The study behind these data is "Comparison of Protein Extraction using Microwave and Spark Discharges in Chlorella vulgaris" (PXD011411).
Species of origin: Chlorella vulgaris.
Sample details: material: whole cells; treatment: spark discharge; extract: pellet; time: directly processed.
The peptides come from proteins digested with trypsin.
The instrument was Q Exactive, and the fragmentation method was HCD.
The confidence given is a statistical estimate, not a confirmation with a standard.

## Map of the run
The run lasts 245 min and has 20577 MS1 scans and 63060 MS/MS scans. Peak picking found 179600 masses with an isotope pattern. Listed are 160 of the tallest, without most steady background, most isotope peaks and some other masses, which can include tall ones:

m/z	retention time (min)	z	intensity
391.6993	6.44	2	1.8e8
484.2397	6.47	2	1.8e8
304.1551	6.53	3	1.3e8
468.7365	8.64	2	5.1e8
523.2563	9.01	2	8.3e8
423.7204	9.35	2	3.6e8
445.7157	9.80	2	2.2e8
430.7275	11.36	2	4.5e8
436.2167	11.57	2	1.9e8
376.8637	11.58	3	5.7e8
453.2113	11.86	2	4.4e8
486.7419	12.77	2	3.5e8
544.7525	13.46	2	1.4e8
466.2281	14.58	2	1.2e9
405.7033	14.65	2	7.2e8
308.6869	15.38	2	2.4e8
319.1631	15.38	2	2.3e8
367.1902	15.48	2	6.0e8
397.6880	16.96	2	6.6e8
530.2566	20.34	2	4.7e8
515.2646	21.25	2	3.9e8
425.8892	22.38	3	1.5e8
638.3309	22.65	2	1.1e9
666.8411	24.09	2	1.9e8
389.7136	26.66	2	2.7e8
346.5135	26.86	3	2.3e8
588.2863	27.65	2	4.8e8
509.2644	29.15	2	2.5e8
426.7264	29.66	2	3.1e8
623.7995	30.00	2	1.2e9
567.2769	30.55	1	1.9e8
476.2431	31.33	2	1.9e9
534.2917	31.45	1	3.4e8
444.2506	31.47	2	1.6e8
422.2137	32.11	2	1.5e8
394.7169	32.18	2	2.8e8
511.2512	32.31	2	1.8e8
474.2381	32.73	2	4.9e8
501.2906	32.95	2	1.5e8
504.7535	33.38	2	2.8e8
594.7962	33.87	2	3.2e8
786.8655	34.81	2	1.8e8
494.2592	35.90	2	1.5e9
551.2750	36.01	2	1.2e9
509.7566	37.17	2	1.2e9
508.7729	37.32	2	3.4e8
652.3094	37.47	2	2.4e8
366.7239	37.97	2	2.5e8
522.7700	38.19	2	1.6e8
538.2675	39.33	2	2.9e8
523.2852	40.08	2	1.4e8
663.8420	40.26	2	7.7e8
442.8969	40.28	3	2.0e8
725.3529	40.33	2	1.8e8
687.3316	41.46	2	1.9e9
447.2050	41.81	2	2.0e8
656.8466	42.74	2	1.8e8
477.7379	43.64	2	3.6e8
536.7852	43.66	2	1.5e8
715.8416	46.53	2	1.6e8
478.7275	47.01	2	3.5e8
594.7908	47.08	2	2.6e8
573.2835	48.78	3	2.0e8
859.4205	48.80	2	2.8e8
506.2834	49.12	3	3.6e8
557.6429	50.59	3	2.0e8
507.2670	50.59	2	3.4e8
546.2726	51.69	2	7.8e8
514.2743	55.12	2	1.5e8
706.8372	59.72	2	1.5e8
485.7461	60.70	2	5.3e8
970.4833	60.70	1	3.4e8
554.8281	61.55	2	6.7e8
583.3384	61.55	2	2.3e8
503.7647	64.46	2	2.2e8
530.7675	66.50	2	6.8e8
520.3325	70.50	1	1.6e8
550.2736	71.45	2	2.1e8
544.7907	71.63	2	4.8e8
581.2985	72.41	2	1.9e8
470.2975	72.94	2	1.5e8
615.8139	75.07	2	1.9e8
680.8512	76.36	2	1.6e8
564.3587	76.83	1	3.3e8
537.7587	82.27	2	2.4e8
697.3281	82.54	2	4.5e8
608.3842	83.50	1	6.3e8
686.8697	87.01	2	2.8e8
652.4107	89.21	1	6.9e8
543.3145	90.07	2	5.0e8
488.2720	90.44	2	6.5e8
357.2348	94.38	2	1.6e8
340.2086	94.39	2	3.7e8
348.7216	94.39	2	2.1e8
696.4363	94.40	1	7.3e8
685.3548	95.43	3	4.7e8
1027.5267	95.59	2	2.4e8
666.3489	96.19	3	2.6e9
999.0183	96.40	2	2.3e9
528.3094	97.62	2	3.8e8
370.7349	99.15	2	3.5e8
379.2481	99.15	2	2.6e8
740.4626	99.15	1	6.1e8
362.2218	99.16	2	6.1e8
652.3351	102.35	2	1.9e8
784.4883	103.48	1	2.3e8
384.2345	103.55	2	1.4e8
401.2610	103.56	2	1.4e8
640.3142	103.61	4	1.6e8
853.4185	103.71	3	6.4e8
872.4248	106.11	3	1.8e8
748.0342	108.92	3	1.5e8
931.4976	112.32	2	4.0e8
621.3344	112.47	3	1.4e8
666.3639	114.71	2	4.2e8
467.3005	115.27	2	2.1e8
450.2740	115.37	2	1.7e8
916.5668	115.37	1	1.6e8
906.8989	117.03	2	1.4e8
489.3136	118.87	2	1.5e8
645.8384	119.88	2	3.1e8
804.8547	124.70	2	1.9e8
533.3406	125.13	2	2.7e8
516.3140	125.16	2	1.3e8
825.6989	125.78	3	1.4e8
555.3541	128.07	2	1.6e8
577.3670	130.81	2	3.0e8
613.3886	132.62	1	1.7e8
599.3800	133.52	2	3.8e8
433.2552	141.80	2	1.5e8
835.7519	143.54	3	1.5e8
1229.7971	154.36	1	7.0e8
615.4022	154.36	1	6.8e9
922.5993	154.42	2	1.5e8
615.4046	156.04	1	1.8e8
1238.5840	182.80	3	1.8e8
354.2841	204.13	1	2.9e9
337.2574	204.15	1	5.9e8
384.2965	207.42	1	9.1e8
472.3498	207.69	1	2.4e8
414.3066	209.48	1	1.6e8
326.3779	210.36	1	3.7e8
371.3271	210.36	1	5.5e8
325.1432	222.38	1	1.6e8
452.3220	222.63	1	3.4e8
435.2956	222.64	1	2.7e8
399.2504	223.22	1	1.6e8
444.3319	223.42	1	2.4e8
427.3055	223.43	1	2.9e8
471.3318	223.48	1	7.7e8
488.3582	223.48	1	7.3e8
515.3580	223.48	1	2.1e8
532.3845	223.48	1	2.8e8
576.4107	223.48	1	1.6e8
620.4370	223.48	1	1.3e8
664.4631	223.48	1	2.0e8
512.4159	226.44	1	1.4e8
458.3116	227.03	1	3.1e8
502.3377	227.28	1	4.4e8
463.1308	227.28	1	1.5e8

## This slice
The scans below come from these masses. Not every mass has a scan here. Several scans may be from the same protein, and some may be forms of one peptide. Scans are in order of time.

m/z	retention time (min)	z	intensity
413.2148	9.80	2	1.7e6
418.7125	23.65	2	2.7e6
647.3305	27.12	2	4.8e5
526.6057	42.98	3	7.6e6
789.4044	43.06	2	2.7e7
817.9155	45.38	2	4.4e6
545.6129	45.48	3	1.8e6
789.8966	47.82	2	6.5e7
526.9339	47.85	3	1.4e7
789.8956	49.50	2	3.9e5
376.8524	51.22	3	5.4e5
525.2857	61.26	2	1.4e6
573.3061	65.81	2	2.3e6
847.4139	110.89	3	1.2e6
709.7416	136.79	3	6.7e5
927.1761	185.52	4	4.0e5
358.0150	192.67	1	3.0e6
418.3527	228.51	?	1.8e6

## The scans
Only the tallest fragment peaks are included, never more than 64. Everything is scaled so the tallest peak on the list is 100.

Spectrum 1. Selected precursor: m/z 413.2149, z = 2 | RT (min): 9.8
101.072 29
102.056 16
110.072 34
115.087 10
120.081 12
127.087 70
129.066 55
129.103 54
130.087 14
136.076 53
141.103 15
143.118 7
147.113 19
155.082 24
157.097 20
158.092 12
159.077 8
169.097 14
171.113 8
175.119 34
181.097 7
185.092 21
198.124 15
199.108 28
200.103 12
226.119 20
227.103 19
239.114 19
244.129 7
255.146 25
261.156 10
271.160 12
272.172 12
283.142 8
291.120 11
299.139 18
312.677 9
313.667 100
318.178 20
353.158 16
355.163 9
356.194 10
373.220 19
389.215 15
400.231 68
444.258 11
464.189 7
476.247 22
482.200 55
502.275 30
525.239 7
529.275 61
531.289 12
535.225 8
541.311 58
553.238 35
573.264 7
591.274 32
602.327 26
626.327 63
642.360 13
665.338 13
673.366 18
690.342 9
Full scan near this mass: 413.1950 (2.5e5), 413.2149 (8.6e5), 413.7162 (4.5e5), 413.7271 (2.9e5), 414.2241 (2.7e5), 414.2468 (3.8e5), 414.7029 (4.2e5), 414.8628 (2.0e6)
Candidates, best first:
  GAAPEGAPR (99%)
Protein: CSD domain-containing protein (D9Q98_000111, A0A9D4TXJ4)
Explained peaks: 101.072 -> a2, 102.056 -> immonium E, 129.066 -> b2, 158.092 -> y1-NH3, 175.119 -> y1, 200.103 -> b3, 226.119 -> int(GAP), 255.146 -> y2-NH3, 272.172 -> y2, 313.667 -> y6^2, 355.163 -> int(APEG), 400.231 -> y4, 529.275 -> y5, 626.327 -> y6

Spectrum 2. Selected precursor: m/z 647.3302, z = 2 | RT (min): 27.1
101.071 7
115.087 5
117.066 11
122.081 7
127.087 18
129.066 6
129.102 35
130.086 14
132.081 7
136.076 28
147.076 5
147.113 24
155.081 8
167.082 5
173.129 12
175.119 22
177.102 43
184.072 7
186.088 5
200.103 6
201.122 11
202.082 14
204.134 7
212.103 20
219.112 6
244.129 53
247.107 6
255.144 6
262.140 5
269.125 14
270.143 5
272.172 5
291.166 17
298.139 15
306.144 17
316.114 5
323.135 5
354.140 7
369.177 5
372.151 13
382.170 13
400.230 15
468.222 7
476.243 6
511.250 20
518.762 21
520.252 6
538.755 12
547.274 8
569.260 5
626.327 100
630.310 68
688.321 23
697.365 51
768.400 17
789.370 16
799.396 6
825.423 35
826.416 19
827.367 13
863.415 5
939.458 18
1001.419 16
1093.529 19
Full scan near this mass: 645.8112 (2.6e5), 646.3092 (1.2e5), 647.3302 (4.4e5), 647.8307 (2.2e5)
Compared with scan 1, this peptide measures about 468.23 Da heavier. The peaks in common include that scan's y1, y2, y4 and y6.
Candidates, best first:
  VTGPNGAAPEGAPR (99%)
Protein: CSD domain-containing protein (D9Q98_000111, A0A9D4TXJ4)
Explained peaks: 173.129 -> a2, 175.119 -> y1, 200.103 -> int(GAA), 201.122 -> b2, 255.144 -> y2-NH3, 269.125 -> int(GPN), 272.172 -> y2, 298.139 -> int(APE), 369.177 -> int(AAPE), 400.230 -> y4, 518.762 -> y11^2, 538.755 -> y12-NH3^2, 547.274 -> y12^2, 626.327 -> y6, 697.365 -> y7, 768.400 -> y8, 825.423 -> y9, 939.458 -> y10, 1093.529 -> y12

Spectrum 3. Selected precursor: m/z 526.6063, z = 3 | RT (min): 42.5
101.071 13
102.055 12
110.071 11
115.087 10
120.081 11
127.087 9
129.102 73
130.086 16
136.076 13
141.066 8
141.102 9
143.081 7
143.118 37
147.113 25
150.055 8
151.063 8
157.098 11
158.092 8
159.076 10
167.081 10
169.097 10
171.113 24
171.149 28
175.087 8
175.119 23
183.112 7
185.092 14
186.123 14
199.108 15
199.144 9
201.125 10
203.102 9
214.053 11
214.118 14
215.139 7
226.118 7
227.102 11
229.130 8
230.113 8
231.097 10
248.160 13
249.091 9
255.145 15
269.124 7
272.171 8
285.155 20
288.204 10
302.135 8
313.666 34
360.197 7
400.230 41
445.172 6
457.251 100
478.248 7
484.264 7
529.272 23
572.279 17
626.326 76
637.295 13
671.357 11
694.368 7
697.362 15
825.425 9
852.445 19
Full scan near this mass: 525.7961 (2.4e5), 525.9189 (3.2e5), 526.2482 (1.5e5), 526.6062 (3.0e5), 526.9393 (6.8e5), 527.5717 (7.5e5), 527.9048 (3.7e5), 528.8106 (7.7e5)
Against scan 2, this peptide measures about 284.15 Da heavier. Shared peaks include scan 2's y1, y2, y4, y6, y7 and y9.
Candidates, best first:
  AVNVTGPNGAAPEGAPR (99%)
Protein: CSD domain-containing protein (D9Q98_000111, A0A9D4TXJ4)
Explained peaks: 102.055 -> immonium E, 143.118 -> a2, 158.092 -> y1-NH3, 171.113 -> b2, 175.119 -> y1, 226.118 -> int(GAP), 255.145 -> y2-NH3, 269.124 -> int(GPN), 272.171 -> y2, 285.155 -> b3, 313.666 -> y6^2, 400.230 -> y4, 529.272 -> y5, 626.326 -> y6, 697.362 -> y7, 825.425 -> y9

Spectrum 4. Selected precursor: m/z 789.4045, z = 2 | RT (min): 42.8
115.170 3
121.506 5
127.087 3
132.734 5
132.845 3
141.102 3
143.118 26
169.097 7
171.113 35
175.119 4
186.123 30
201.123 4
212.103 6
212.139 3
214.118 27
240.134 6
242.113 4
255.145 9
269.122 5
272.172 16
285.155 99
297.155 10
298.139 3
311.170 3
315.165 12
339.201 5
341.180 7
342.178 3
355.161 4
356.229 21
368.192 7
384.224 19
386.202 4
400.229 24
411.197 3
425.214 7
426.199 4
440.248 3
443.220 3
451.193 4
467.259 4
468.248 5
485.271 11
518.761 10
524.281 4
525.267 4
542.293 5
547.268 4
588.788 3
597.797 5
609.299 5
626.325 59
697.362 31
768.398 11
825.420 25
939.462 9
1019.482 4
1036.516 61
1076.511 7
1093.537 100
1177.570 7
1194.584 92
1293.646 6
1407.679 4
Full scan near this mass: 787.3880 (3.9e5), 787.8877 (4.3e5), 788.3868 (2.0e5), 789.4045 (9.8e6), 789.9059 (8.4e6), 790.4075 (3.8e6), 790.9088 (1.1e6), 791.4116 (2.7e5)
Same neutral mass as scan 3, at another charge and at about the same time. The peaks in common include scan 3's b2, b3, y1, y2, y4, y6, y7 and y9.
Candidates, best first:
  AVNVTGPNGAAPEGAPR (99%)
Protein: CSD domain-containing protein (D9Q98_000111, A0A9D4TXJ4)
Explained peaks: 141.102 -> int(AP-CO), 143.118 -> a2, 169.097 -> int(AP), 171.113 -> b2, 175.119 -> y1, 186.123 -> int(VN-CO), 201.123 -> int(VT), 212.103 -> int(PN), 214.118 -> int(VN), 240.134 -> int(AAP), 255.145 -> y2-NH3, 269.122 -> int(GPN), 272.172 -> y2, 285.155 -> b3, 297.155 -> int(GAAP), 298.139 -> int(APE), 315.165 -> int(NVT), 355.161 -> int(APEG), 356.229 -> a4, 384.224 -> b4, 400.229 -> y4, 411.197 -> int(PNGAA), 467.259 -> b5-H2O, 468.248 -> b5-NH3, 485.271 -> b5, 518.761 -> y11^2, 524.281 -> b6-H2O, 525.267 -> b6-NH3, 542.293 -> b6, 547.268 -> y12^2, 588.788 -> y13-H2O^2, 597.797 -> y13^2, 609.299 -> y6-NH3, 626.325 -> y6, 697.362 -> y7, 768.398 -> y8, 825.420 -> y9, 939.462 -> y10, 1019.482 -> y11-NH3, 1036.516 -> y11, 1076.511 -> y12-NH3, 1093.537 -> y12, 1194.584 -> y13, 1293.646 -> y14

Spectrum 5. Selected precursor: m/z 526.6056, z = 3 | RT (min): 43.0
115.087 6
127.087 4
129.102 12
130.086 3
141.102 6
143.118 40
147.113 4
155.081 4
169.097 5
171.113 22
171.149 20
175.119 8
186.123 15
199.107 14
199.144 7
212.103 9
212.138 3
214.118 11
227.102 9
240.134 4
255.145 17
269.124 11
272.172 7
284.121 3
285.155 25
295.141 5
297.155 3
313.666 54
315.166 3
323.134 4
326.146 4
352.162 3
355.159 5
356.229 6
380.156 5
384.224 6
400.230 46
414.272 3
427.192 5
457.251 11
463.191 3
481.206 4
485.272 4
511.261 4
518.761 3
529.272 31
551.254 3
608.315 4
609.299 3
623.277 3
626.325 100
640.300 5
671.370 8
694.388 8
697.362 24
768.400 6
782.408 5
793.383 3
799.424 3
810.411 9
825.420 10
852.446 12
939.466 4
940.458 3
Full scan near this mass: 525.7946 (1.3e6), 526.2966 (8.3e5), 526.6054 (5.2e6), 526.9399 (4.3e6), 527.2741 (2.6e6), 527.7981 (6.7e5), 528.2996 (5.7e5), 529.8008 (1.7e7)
Same neutral mass as scan 4, in a different charge state and at about the same time. Shared peaks include scan 4's y2, y4, y6, y7, y8, y9, y10 and y11^2.
Candidates, best first:
  AVNVTGPNGAAPEGAPR (99%)
Protein: CSD domain-containing protein (D9Q98_000111, A0A9D4TXJ4)
Explained peaks: 127.087 -> int(GP-CO), 141.102 -> int(AP-CO), 143.118 -> a2, 155.081 -> int(GP), 169.097 -> int(AP), 171.113 -> b2, 175.119 -> y1, 186.123 -> int(VN-CO), 199.107 -> int(PE-CO), 212.103 -> int(PN), 214.118 -> int(VN), 227.102 -> int(PE), 240.134 -> int(AAP), 255.145 -> y2-NH3, 269.124 -> int(GPN), 272.172 -> y2, 284.121 -> int(PEG), 285.155 -> b3, 297.155 -> int(GAAP), 313.666 -> y6^2, 315.166 -> int(NVT), 326.146 -> int(GPNG), 355.159 -> int(APEG), 356.229 -> a4, 384.224 -> b4, 400.230 -> y4, 485.272 -> b5, 511.261 -> y5-H2O, 518.761 -> y11^2, 529.272 -> y5, 608.315 -> y6-H2O, 609.299 -> y6-NH3, 626.325 -> y6, 697.362 -> y7, 768.400 -> y8, 793.383 -> b9-NH3, 810.411 -> b9, 825.420 -> y9, 939.466 -> y10

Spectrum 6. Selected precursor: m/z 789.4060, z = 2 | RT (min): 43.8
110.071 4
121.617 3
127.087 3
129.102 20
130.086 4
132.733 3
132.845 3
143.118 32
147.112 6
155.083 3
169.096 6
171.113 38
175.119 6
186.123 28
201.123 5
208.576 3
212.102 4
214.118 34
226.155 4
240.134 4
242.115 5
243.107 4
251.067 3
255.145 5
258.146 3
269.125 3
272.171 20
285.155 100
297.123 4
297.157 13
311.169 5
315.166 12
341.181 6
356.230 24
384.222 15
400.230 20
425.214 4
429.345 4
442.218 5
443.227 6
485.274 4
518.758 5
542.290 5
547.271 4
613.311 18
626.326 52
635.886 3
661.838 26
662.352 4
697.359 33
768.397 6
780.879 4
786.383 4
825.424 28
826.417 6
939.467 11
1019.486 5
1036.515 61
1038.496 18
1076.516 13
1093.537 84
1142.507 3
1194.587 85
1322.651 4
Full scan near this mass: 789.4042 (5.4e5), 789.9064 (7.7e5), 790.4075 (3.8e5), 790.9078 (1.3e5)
Same neutral mass as scan 3, at another charge. The peaks in common include that scan's b2, b3, y1, y2, y4, y6, y7 and y9.
Candidates, best first:
  AVNVTGPNGAAPEGAPR (99%)
Protein: CSD domain-containing protein (D9Q98_000111, A0A9D4TXJ4)
Explained peaks: 127.087 -> int(GP-CO), 143.118 -> a2, 155.083 -> int(GP), 169.096 -> int(AP), 171.113 -> b2, 175.119 -> y1, 186.123 -> int(VN-CO), 201.123 -> int(VT), 212.102 -> int(PN), 214.118 -> int(VN), 240.134 -> int(AAP), 243.107 -> int(NGA), 255.145 -> y2-NH3, 258.146 -> int(VTG), 269.125 -> int(GPN), 272.171 -> y2, 285.155 -> b3, 297.157 -> int(GAAP), 315.166 -> int(NVT), 356.230 -> a4, 384.222 -> b4, 400.230 -> y4, 485.274 -> b5, 518.758 -> y11^2, 542.290 -> b6, 547.271 -> y12^2, 626.326 -> y6, 697.359 -> y7, 768.397 -> y8, 780.879 -> precursor-NH3^2, 825.424 -> y9, 939.467 -> y10, 1019.486 -> y11-NH3, 1036.515 -> y11, 1076.516 -> y12-NH3, 1093.537 -> y12, 1194.587 -> y13

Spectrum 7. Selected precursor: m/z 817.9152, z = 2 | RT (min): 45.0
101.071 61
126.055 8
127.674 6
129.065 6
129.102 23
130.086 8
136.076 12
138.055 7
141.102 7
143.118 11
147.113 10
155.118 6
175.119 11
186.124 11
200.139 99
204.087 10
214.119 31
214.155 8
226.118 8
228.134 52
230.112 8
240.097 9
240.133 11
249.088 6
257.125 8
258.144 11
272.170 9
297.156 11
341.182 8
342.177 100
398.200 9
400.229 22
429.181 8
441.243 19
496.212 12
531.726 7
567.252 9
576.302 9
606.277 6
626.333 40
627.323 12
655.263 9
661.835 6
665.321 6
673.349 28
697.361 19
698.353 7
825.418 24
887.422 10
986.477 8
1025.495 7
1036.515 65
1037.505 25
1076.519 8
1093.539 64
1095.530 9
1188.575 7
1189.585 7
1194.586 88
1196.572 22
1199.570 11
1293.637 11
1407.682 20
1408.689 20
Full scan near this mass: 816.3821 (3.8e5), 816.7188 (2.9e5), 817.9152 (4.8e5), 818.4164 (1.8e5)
Relative to scan 6, the neutral mass is about 57.02 Da heavier. Recurring here: scan 6's y2, y4, y6, y7, y9, y11, y12 and y13. Moved by the same mass: scan 6's b2 to 228.134, b3 to 342.177, b4 to 441.243.
Candidates, best first:
  (cam)-AVNVTGPNGAAPEGAPR (85%)
Protein: CSD domain-containing protein (D9Q98_000111, A0A9D4TXJ4)
Explained peaks: 101.071 -> a1, 129.065 -> b1, 175.119 -> y1, 186.124 -> int(VN-CO), 200.139 -> a2, 214.119 -> int(VN), 226.118 -> int(GAP), 228.134 -> b2, 240.133 -> int(AAP), 258.144 -> int(VTG), 272.170 -> y2, 297.156 -> int(GAAP), 342.177 -> b3, 400.229 -> y4, 441.243 -> b4, 626.333 -> y6, 697.361 -> y7, 825.418 -> y9, 1036.515 -> y11, 1076.519 -> y12-NH3, 1093.539 -> y12, 1194.586 -> y13, 1293.637 -> y14, 1407.682 -> y15, 1408.689 -> y15 13C

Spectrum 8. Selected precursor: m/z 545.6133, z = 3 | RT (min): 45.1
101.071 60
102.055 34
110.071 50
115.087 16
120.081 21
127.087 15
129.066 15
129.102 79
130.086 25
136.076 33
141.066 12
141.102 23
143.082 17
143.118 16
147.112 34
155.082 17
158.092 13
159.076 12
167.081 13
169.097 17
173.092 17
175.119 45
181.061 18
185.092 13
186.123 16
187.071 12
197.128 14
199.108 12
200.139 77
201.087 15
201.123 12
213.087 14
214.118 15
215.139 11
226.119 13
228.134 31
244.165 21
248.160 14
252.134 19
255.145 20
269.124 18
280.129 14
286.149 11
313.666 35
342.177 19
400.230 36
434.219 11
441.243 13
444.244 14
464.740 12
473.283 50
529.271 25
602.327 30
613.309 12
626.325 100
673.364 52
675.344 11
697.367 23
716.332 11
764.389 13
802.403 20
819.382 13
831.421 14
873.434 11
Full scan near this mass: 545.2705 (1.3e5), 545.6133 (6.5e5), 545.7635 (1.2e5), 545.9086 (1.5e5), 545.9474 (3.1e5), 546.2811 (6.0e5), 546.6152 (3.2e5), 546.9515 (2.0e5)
Same neutral mass as scan 7, in a different charge state and at about the same time. Recurring here: that scan's b1, b2, b3, b4, y1, y4, y6 and y7.
Candidates, best first:
  (cam)-AVNVTGPNGAAPEGAPR (90%)
Protein: CSD domain-containing protein (D9Q98_000111, A0A9D4TXJ4)
Explained peaks: 101.071 -> a1, 102.055 -> immonium E, 129.066 -> b1, 158.092 -> y1-NH3, 175.119 -> y1, 200.139 -> a2, 226.119 -> int(GAP), 228.134 -> b2, 255.145 -> y2-NH3, 269.124 -> int(GPN), 313.666 -> y6^2, 342.177 -> b3, 400.230 -> y4, 441.243 -> b4, 529.271 -> y5, 626.325 -> y6, 697.367 -> y7

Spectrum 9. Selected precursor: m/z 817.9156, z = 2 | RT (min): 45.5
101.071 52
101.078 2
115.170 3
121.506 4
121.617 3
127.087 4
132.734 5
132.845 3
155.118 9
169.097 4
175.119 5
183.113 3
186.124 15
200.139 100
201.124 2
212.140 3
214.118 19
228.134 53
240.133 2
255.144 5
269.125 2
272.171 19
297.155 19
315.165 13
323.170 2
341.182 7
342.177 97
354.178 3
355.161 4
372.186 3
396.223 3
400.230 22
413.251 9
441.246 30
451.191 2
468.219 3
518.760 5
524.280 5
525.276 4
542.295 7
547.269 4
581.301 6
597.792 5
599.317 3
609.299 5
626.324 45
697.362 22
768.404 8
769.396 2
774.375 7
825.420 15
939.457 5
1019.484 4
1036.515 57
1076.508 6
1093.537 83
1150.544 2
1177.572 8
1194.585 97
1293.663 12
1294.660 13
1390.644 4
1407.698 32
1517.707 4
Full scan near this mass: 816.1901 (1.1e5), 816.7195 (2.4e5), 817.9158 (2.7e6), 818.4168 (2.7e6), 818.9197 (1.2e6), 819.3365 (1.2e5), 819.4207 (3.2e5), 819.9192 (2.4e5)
Same precursor as scan 7. The peaks in common include scan 7's y6, y7, y9, y11, y12, y13, y14 and y15.
Candidates, best first:
  (cam)-AVNVTGPNGAAPEGAPR (65%)
Protein: CSD domain-containing protein (D9Q98_000111, A0A9D4TXJ4), if the peptide is right
Explained peaks: 101.071 -> a1, 169.097 -> int(AP), 175.119 -> y1, 183.113 -> int(VT-H2O), 186.124 -> int(VN-CO), 200.139 -> a2, 201.124 -> int(VT), 214.118 -> int(VN), 228.134 -> b2, 240.133 -> int(AAP), 255.144 -> y2-NH3, 269.125 -> int(GPN), 272.171 -> y2, 297.155 -> int(GAAP), 315.165 -> int(NVT), 342.177 -> b3, 355.161 -> int(APEG), 372.186 -> int(NVTG), 400.230 -> y4, 413.251 -> a4, 441.246 -> b4, 518.760 -> y11^2, 524.280 -> b5-H2O, 542.295 -> b5, 547.269 -> y12^2, 581.301 -> b6-H2O, 597.792 -> y13^2, 599.317 -> b6, 609.299 -> y6-NH3, 626.324 -> y6, 697.362 -> y7, 768.404 -> y8, 825.420 -> y9, 939.457 -> y10, 1019.484 -> y11-NH3, 1036.515 -> y11, 1076.508 -> y12-NH3, 1093.537 -> y12, 1194.585 -> y13, 1293.663 -> y14, 1294.660 -> y14 13C, 1407.698 -> y15

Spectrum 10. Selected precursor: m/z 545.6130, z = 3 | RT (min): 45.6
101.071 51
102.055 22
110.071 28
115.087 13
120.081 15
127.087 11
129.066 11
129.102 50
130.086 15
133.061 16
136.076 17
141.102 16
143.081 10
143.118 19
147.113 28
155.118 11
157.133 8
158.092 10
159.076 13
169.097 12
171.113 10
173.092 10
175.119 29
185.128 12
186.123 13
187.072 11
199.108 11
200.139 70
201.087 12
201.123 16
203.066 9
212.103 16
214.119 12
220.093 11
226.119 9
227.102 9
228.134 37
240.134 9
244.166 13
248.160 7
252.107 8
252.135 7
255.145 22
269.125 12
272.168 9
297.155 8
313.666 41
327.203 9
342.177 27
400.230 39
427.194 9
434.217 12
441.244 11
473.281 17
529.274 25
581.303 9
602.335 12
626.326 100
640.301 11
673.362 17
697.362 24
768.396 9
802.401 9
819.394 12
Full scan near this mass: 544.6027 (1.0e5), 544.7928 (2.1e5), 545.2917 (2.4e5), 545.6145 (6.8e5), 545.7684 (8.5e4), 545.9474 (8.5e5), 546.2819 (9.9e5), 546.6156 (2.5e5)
The same precursor as scan 8. Recurring here: scan 8's b3, b4, y1, y4, y5, y6, y6^2 and y7.
Candidates, best first:
  (cam)-AVNVTGPNGAAPEGAPR (85%)
Protein: CSD domain-containing protein (D9Q98_000111, A0A9D4TXJ4)
Explained peaks: 101.071 -> a1, 102.055 -> immonium E, 115.087 -> int(AA-CO), 129.066 -> b1, 141.102 -> int(AP-CO), 143.081 -> int(AA), 158.092 -> y1-NH3, 159.076 -> int(TG), 169.097 -> int(AP), 175.119 -> y1, 186.123 -> int(VN-CO), 187.072 -> int(EG), 199.108 -> int(PE-CO), 200.139 -> a2, 201.123 -> int(VT), 212.103 -> int(PN), 214.119 -> int(VN), 226.119 -> int(GAP), 227.102 -> int(PE), 228.134 -> b2, 240.134 -> int(AAP), 255.145 -> y2-NH3, 269.125 -> int(GPN), 272.168 -> y2, 297.155 -> int(GAAP), 313.666 -> y6^2, 342.177 -> b3, 400.230 -> y4, 441.244 -> b4, 529.274 -> y5, 581.303 -> b6-H2O, 626.326 -> y6, 697.362 -> y7, 768.396 -> y8

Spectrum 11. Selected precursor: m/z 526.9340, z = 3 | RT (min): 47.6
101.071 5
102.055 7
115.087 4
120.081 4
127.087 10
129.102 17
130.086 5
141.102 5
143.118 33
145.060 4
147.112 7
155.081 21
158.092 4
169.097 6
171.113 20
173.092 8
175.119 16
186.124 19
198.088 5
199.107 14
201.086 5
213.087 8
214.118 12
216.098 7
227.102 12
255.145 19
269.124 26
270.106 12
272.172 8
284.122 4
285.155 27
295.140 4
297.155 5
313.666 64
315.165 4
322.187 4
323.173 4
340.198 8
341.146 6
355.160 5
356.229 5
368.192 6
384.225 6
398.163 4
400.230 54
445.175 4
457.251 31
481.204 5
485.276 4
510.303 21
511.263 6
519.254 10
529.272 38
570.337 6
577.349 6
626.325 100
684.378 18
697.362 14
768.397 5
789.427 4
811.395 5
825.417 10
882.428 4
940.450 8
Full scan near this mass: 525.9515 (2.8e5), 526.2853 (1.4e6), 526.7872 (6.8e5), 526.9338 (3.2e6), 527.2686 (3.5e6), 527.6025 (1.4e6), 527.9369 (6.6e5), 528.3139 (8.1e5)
Compared with scan 6, the neutral mass is about 0.98 Da heavier. Recurring here: that scan's b5, y1, y2, y4, y6, y7, y8 and y9. Shifted by that mass, divided by the ion's charge: that scan's y10 to 940.450, y11^2 to 519.254.
Candidates, best first:
  AVNVTGPN(deam)GAAPEGAPR (98%)
Protein: CSD domain-containing protein (D9Q98_000111, A0A9D4TXJ4)
Explained peaks: 102.055 -> immonium E, 127.087 -> int(GP-CO), 141.102 -> int(AP-CO), 143.118 -> a2, 155.081 -> int(GP), 158.092 -> y1-NH3, 169.097 -> int(AP), 171.113 -> b2, 175.119 -> y1, 186.124 -> int(VN-CO), 199.107 -> int(PE-CO), 213.087 -> int(PN(deam)), 214.118 -> int(VN), 227.102 -> int(PE), 255.145 -> y2-NH3, 270.106 -> int(GPN(deam)), 272.172 -> y2, 284.122 -> int(PEG), 285.155 -> b3, 297.155 -> int(GAAP), 313.666 -> y6^2, 315.165 -> int(NVT), 341.146 -> int(PN(deam)GA), 355.160 -> int(APEG), 356.229 -> a4, 384.225 -> b4, 400.230 -> y4, 485.276 -> b5, 511.263 -> y5-H2O, 519.254 -> y11^2, 529.272 -> y5, 626.325 -> y6, 697.362 -> y7, 768.397 -> y8, 811.395 -> b9, 825.417 -> y9, 882.428 -> b10, 940.450 -> y10

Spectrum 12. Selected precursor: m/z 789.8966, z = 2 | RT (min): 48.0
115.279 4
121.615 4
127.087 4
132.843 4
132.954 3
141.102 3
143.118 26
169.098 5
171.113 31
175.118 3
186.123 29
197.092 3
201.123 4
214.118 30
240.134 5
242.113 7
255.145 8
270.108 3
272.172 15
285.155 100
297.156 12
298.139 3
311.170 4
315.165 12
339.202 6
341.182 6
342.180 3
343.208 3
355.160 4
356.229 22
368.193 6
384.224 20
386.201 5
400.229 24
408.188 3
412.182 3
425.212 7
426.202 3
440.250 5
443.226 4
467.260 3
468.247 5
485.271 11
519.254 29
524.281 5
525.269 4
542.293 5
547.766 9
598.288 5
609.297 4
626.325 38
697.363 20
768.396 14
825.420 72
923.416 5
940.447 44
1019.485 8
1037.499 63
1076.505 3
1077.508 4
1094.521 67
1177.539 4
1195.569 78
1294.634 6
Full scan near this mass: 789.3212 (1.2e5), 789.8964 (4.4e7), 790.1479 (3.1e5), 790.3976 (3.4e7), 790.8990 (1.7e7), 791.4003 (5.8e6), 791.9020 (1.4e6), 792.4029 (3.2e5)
Same neutral mass as scan 11, in a different charge state and at about the same time. The peaks in common include scan 11's y2, y4, y6, y7, y8, y9, y10 and y11^2.
Candidates, best first:
  AVNVTGPN(deam)GAAPEGAPR (99%)
Protein: CSD domain-containing protein (D9Q98_000111, A0A9D4TXJ4)
Explained peaks: 141.102 -> int(AP-CO), 143.118 -> a2, 169.098 -> int(AP), 171.113 -> b2, 175.118 -> y1, 186.123 -> int(VN-CO), 201.123 -> int(VT), 214.118 -> int(VN), 240.134 -> int(AAP), 255.145 -> y2-NH3, 270.108 -> int(GPN(deam)), 272.172 -> y2, 285.155 -> b3, 297.156 -> int(GAAP), 298.139 -> int(APE), 315.165 -> int(NVT), 343.208 -> y3, 355.160 -> int(APEG), 356.229 -> a4, 384.224 -> b4, 400.229 -> y4, 412.182 -> int(PN(deam)GAA), 467.260 -> b5-H2O, 468.247 -> b5-NH3, 485.271 -> b5, 519.254 -> y11^2, 524.281 -> b6-H2O, 525.269 -> b6-NH3, 542.293 -> b6, 547.766 -> y12^2, 598.288 -> y13^2, 609.297 -> y6-NH3, 626.325 -> y6, 697.363 -> y7, 768.396 -> y8, 825.420 -> y9, 923.416 -> y10-NH3, 940.447 -> y10, 1019.485 -> y11-H2O, 1037.499 -> y11, 1076.505 -> y12-H2O, 1077.508 -> y12-H2O 13C, 1094.521 -> y12, 1195.569 -> y13, 1294.634 -> y14

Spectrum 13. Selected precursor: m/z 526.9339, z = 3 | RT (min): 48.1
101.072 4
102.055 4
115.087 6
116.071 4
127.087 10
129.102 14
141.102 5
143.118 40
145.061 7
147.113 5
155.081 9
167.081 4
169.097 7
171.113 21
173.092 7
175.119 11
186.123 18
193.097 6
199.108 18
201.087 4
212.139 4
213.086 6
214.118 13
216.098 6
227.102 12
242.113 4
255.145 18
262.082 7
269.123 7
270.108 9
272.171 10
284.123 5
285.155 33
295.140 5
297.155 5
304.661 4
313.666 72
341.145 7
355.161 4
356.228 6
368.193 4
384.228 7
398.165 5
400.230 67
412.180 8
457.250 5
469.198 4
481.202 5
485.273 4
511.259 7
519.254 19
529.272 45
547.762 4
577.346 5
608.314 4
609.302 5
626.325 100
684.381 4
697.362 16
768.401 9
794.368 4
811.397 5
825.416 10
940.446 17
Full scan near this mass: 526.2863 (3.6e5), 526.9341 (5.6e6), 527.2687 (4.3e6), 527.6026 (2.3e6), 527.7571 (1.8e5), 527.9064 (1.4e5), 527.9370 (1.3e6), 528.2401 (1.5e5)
The same precursor as scan 11. The peaks in common include that scan's y5, y6, y6^2, y7, y8, y9, y10 and y11^2.
Candidates, best first:
  AVNVTGPN(deam)GAAPEGAPR (98%)
Protein: CSD domain-containing protein (D9Q98_000111, A0A9D4TXJ4)
Explained peaks: 102.055 -> immonium E, 127.087 -> int(GP-CO), 141.102 -> int(AP-CO), 143.118 -> a2, 155.081 -> int(GP), 169.097 -> int(AP), 171.113 -> b2, 175.119 -> y1, 186.123 -> int(VN-CO), 199.108 -> int(PE-CO), 213.086 -> int(PN(deam)), 214.118 -> int(VN), 227.102 -> int(PE), 255.145 -> y2-NH3, 270.108 -> int(GPN(deam)), 272.171 -> y2, 284.123 -> int(PEG), 285.155 -> b3, 297.155 -> int(GAAP), 304.661 -> y6-H2O^2, 313.666 -> y6^2, 341.145 -> int(PN(deam)GA), 355.161 -> int(APEG), 356.228 -> a4, 384.228 -> b4, 400.230 -> y4, 412.180 -> int(PN(deam)GAA), 485.273 -> b5, 511.259 -> y5-H2O, 519.254 -> y11^2, 529.272 -> y5, 547.762 -> y12^2, 608.314 -> y6-H2O, 609.302 -> y6-NH3, 626.325 -> y6, 697.362 -> y7, 768.401 -> y8, 794.368 -> b9-NH3, 811.397 -> b9, 825.416 -> y9, 940.446 -> y10

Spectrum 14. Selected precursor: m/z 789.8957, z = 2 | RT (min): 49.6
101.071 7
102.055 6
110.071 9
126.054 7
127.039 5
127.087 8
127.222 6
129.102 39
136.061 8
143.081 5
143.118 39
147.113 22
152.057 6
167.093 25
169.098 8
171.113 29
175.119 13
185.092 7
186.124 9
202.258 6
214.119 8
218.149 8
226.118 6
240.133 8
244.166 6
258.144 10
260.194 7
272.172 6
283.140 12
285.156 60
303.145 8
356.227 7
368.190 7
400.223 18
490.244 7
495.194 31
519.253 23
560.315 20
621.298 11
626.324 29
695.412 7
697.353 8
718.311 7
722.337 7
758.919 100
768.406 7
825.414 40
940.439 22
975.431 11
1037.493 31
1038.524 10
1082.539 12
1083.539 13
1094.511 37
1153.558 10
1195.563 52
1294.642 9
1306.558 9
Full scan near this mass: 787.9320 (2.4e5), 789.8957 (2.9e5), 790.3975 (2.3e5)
The same precursor as scan 12, but 2 min later. Recurring here: that scan's y8, y9, y10, y11, y11^2, y12, y13 and y14.
Candidates, best first:
  AVNVTGPN(deam)GAAPEGAPR (99%)
Protein: CSD domain-containing protein (D9Q98_000111, A0A9D4TXJ4)
Explained peaks: 102.055 -> immonium E, 143.081 -> int(AA), 143.118 -> a2, 169.098 -> int(AP), 171.113 -> b2, 175.119 -> y1, 186.124 -> int(VN-CO), 214.119 -> int(VN), 226.118 -> int(GAP), 240.133 -> int(AAP), 258.144 -> int(VTG), 272.172 -> y2, 285.156 -> b3, 400.223 -> y4, 519.253 -> y11^2, 626.324 -> y6, 697.353 -> y7, 768.406 -> y8, 825.414 -> y9, 940.439 -> y10, 1037.493 -> y11, 1094.511 -> y12, 1195.563 -> y13, 1294.642 -> y14

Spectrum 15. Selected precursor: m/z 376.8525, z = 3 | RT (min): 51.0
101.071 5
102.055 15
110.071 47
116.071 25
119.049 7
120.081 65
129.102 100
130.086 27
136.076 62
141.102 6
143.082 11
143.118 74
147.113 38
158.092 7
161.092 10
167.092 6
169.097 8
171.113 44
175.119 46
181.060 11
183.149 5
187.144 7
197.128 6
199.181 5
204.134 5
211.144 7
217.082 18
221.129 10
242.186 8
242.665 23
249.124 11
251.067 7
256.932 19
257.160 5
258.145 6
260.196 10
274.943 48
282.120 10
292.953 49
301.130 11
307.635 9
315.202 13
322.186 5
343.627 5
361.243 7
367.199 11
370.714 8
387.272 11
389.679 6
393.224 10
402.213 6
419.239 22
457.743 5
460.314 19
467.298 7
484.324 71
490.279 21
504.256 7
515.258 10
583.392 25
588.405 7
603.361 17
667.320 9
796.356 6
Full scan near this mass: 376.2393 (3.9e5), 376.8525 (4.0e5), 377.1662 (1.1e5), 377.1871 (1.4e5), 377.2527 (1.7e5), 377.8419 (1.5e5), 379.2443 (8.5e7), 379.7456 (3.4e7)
Candidates, best first:
  DESGHLAPFR (98%)
Protein: Enoyl reductase (ER) domain-containing protein (D9Q98_000127, A0A9D4Z1J4)
Explained peaks: 102.055 -> immonium E, 110.071 -> immonium H, 120.081 -> immonium F, 158.092 -> y1-NH3, 175.119 -> y1, 217.082 -> a2, 282.120 -> int(SGH), 322.186 -> y2, 370.714 -> y6^2, 402.213 -> y3-NH3, 419.239 -> y3, 490.279 -> y4, 603.361 -> y5

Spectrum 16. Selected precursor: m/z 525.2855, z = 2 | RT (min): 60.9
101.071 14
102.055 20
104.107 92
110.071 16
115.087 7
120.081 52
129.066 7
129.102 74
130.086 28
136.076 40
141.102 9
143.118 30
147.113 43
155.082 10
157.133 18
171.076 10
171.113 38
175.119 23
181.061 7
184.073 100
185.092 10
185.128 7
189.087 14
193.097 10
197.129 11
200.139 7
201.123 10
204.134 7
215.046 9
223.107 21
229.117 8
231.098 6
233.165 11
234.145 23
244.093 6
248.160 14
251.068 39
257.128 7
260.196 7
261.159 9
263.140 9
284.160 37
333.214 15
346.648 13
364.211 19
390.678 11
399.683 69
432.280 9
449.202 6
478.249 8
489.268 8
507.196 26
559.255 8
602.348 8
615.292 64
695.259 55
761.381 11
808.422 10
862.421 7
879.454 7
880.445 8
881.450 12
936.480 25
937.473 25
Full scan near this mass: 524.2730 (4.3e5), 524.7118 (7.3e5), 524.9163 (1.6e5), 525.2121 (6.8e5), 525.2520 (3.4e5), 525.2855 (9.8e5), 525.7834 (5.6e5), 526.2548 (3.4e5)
Candidates, best first:
  LGADNFVVSK (99%)
Protein: Enoyl reductase (ER) domain-containing protein (D9Q98_000127, A0A9D4Z1J4)
Explained peaks: 120.081 -> immonium F, 129.102 -> y1-H2O, 130.086 -> y1-NH3, 143.118 -> a2, 147.113 -> y1, 171.113 -> b2, 234.145 -> y2, 244.093 -> int(GAD), 333.214 -> y3, 432.280 -> y4, 808.422 -> y7, 862.421 -> y8-NH3, 879.454 -> y8, 936.480 -> y9

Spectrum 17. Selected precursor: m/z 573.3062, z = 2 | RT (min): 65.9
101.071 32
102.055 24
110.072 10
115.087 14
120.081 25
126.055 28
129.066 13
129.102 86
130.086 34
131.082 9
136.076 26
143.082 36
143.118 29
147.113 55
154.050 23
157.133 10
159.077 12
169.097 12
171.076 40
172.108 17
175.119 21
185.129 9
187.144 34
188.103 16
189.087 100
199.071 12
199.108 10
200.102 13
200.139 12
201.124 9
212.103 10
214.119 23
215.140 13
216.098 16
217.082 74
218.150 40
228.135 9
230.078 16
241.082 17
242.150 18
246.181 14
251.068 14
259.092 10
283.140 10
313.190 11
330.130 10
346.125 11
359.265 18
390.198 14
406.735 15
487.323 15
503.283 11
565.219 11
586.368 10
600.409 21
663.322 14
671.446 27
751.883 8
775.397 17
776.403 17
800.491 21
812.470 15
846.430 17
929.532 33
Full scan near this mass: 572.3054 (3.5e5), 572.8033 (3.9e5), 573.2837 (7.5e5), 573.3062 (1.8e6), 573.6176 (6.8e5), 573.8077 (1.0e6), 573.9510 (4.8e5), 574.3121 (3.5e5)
Candidates, best first:
  SEEEALQLVK (99%)
Protein: Peptidyl-prolyl cis-trans isomerase (D9Q98_000849, A0A9D4TZ31)
Explained peaks: 101.071 -> immonium Q, 102.055 -> immonium E, 129.102 -> y1-H2O, 130.086 -> y1-NH3, 147.113 -> y1, 189.087 -> a2, 199.071 -> b2-H2O, 217.082 -> b2, 246.181 -> y2, 313.190 -> int(ALQ), 330.130 -> int(EEA), 346.125 -> b3, 359.265 -> y3, 487.323 -> y4, 600.409 -> y5, 671.446 -> y6, 800.491 -> y7, 929.532 -> y8
Further peaks fit a co-eluting peptide: NTDNLADKASNALGDAK/3 at m/z 573.28, with 216.098 -> b2, 218.150 -> y2, 390.198 -> y4, 503.283 -> y5, 775.397 -> y8, 846.430 -> y9

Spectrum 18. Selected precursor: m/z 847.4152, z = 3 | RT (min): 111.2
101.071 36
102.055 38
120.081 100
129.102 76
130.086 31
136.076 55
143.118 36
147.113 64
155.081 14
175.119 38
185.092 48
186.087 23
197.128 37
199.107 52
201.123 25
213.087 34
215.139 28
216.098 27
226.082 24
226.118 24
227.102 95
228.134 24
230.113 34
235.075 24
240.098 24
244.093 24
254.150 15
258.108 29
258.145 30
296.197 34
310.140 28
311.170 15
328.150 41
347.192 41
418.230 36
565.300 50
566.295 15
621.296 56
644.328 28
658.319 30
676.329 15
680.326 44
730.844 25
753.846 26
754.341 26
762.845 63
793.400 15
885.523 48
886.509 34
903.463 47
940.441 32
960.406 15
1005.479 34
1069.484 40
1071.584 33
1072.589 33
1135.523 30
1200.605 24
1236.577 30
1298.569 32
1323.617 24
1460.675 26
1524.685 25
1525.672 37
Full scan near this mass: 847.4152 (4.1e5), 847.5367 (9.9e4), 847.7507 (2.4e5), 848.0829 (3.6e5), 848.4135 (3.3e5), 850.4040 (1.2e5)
Candidates, best first:
  ITVAGSM(ox)IGGIPETQEM(ox)LDFAAEK (99%)
Protein: Enoyl reductase (ER) domain-containing protein (D9Q98_000127, A0A9D4Z1J4)
Explained peaks: 101.071 -> immonium Q, 102.055 -> immonium E, 120.081 -> immonium F, 129.102 -> y1-H2O, 130.086 -> y1-NH3, 147.113 -> y1, 197.128 -> b2-H2O, 215.139 -> b2, 216.098 -> int(AGS), 228.134 -> int(VAG), 258.145 -> y2-H2O, 296.197 -> b3-H2O, 310.140 -> int(PET-H2O), 328.150 -> int(PET), 347.192 -> y3, 418.230 -> y4, 565.300 -> y5, 658.319 -> b7-H2O, 676.329 -> b7, 680.326 -> y6, 730.844 -> y13-CH4SO^2, 753.846 -> y13-H2O^2, 754.341 -> y13-NH3^2, 762.845 -> y13^2, 793.400 -> y7, 903.463 -> b10, 940.441 -> y8, 1069.484 -> y9, 1298.569 -> y11, 1524.685 -> y13

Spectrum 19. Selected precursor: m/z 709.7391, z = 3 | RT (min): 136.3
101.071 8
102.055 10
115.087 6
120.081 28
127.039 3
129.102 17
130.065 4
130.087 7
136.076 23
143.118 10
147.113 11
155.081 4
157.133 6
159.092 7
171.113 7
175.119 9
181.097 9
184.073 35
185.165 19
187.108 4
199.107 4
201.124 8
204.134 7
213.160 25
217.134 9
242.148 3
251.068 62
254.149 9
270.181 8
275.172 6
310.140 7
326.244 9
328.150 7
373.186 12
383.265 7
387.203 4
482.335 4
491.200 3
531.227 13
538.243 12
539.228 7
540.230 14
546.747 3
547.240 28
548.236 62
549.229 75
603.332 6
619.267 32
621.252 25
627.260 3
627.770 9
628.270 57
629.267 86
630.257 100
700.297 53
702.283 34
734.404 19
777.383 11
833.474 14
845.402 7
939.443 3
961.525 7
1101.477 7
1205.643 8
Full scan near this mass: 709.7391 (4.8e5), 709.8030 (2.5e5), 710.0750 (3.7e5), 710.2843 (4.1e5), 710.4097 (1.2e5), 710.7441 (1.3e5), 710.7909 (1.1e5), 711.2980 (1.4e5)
Candidates, best first:
  LVLVGLPTEPFQVSSATLAGK (99%)
Protein: Enoyl reductase (ER) domain-containing protein (D9Q98_000127, A0A9D4Z1J4)
Explained peaks: 101.071 -> immonium Q, 102.055 -> immonium E, 120.081 -> immonium F, 129.102 -> y1-H2O, 130.087 -> y1-NH3, 147.113 -> y1, 185.165 -> a2, 187.108 -> y2-NH3, 204.134 -> y2, 213.160 -> b2, 275.172 -> y3, 326.244 -> b3, 482.335 -> b5, 603.332 -> y12^2, 734.404 -> y8, 833.474 -> y9, 961.525 -> y10, 1205.643 -> y12

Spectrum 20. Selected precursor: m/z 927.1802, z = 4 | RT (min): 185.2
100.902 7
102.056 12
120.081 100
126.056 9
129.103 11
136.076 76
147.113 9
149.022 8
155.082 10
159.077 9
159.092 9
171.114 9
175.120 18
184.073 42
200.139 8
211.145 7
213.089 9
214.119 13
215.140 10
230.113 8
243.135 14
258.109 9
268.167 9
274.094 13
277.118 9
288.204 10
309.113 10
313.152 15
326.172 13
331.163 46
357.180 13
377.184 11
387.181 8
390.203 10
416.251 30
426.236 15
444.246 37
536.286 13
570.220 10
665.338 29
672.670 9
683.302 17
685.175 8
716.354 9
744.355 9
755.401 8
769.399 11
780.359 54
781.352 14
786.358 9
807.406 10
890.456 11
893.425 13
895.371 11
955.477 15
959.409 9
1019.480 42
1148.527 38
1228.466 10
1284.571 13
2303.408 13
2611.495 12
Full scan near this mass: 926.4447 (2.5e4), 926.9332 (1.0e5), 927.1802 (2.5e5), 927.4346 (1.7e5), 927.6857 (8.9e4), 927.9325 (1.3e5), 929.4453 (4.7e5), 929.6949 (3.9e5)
Candidates, best first: unknown

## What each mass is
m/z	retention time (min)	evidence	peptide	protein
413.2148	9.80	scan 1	GAAPEGAPR	CSD domain-containing protein (A0A9D4TXJ4)
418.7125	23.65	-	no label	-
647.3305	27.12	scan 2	VTGPNGAAPEGAPR	CSD domain-containing protein (A0A9D4TXJ4)
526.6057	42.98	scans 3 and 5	AVNVTGPNGAAPEGAPR	CSD domain-containing protein (A0A9D4TXJ4)
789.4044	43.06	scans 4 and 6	AVNVTGPNGAAPEGAPR	CSD domain-containing protein (A0A9D4TXJ4)
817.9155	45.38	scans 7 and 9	(cam)-AVNVTGPNGAAPEGAPR	CSD domain-containing protein (A0A9D4TXJ4)
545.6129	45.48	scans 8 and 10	(cam)-AVNVTGPNGAAPEGAPR	CSD domain-containing protein (A0A9D4TXJ4)
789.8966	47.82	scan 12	AVNVTGPN(deam)GAAPEGAPR	CSD domain-containing protein (A0A9D4TXJ4)
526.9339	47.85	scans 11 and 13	AVNVTGPN(deam)GAAPEGAPR	CSD domain-containing protein (A0A9D4TXJ4)
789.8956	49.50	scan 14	AVNVTGPN(deam)GAAPEGAPR	CSD domain-containing protein (A0A9D4TXJ4)
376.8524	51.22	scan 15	DESGHLAPFR	Enoyl reductase (ER) domain-containing protein (A0A9D4Z1J4)
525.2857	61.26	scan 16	LGADNFVVSK	Enoyl reductase (ER) domain-containing protein (A0A9D4Z1J4)
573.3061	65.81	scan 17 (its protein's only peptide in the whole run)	SEEEALQLVK	Peptidyl-prolyl cis-trans isomerase (A0A9D4TZ31) (rests on one peptide)
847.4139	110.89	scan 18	ITVAGSM(ox)IGGIPETQEM(ox)LDFAAEK	Enoyl reductase (ER) domain-containing protein (A0A9D4Z1J4)
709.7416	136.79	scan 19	LVLVGLPTEPFQVSSATLAGK	Enoyl reductase (ER) domain-containing protein (A0A9D4Z1J4)
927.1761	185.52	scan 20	no label	-
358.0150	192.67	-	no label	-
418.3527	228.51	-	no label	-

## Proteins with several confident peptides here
- Scans 1, 2, 3, 4, 5, 6, 7, 8, 10, 11, 12, 13 and 14: 3 peptides of CSD domain-containing protein (D9Q98_000111, A0A9D4TXJ4). These scans cover residues 65-81 of its 150 residues. Scan 9 may belong here too.
- Scans 15, 16, 18 and 19: 4 peptides of Enoyl reductase (ER) domain-containing protein (D9Q98_000127, A0A9D4Z1J4). These scans cover residues 86-95, 295-304, 342-362 and 364-387 of its 428 residues.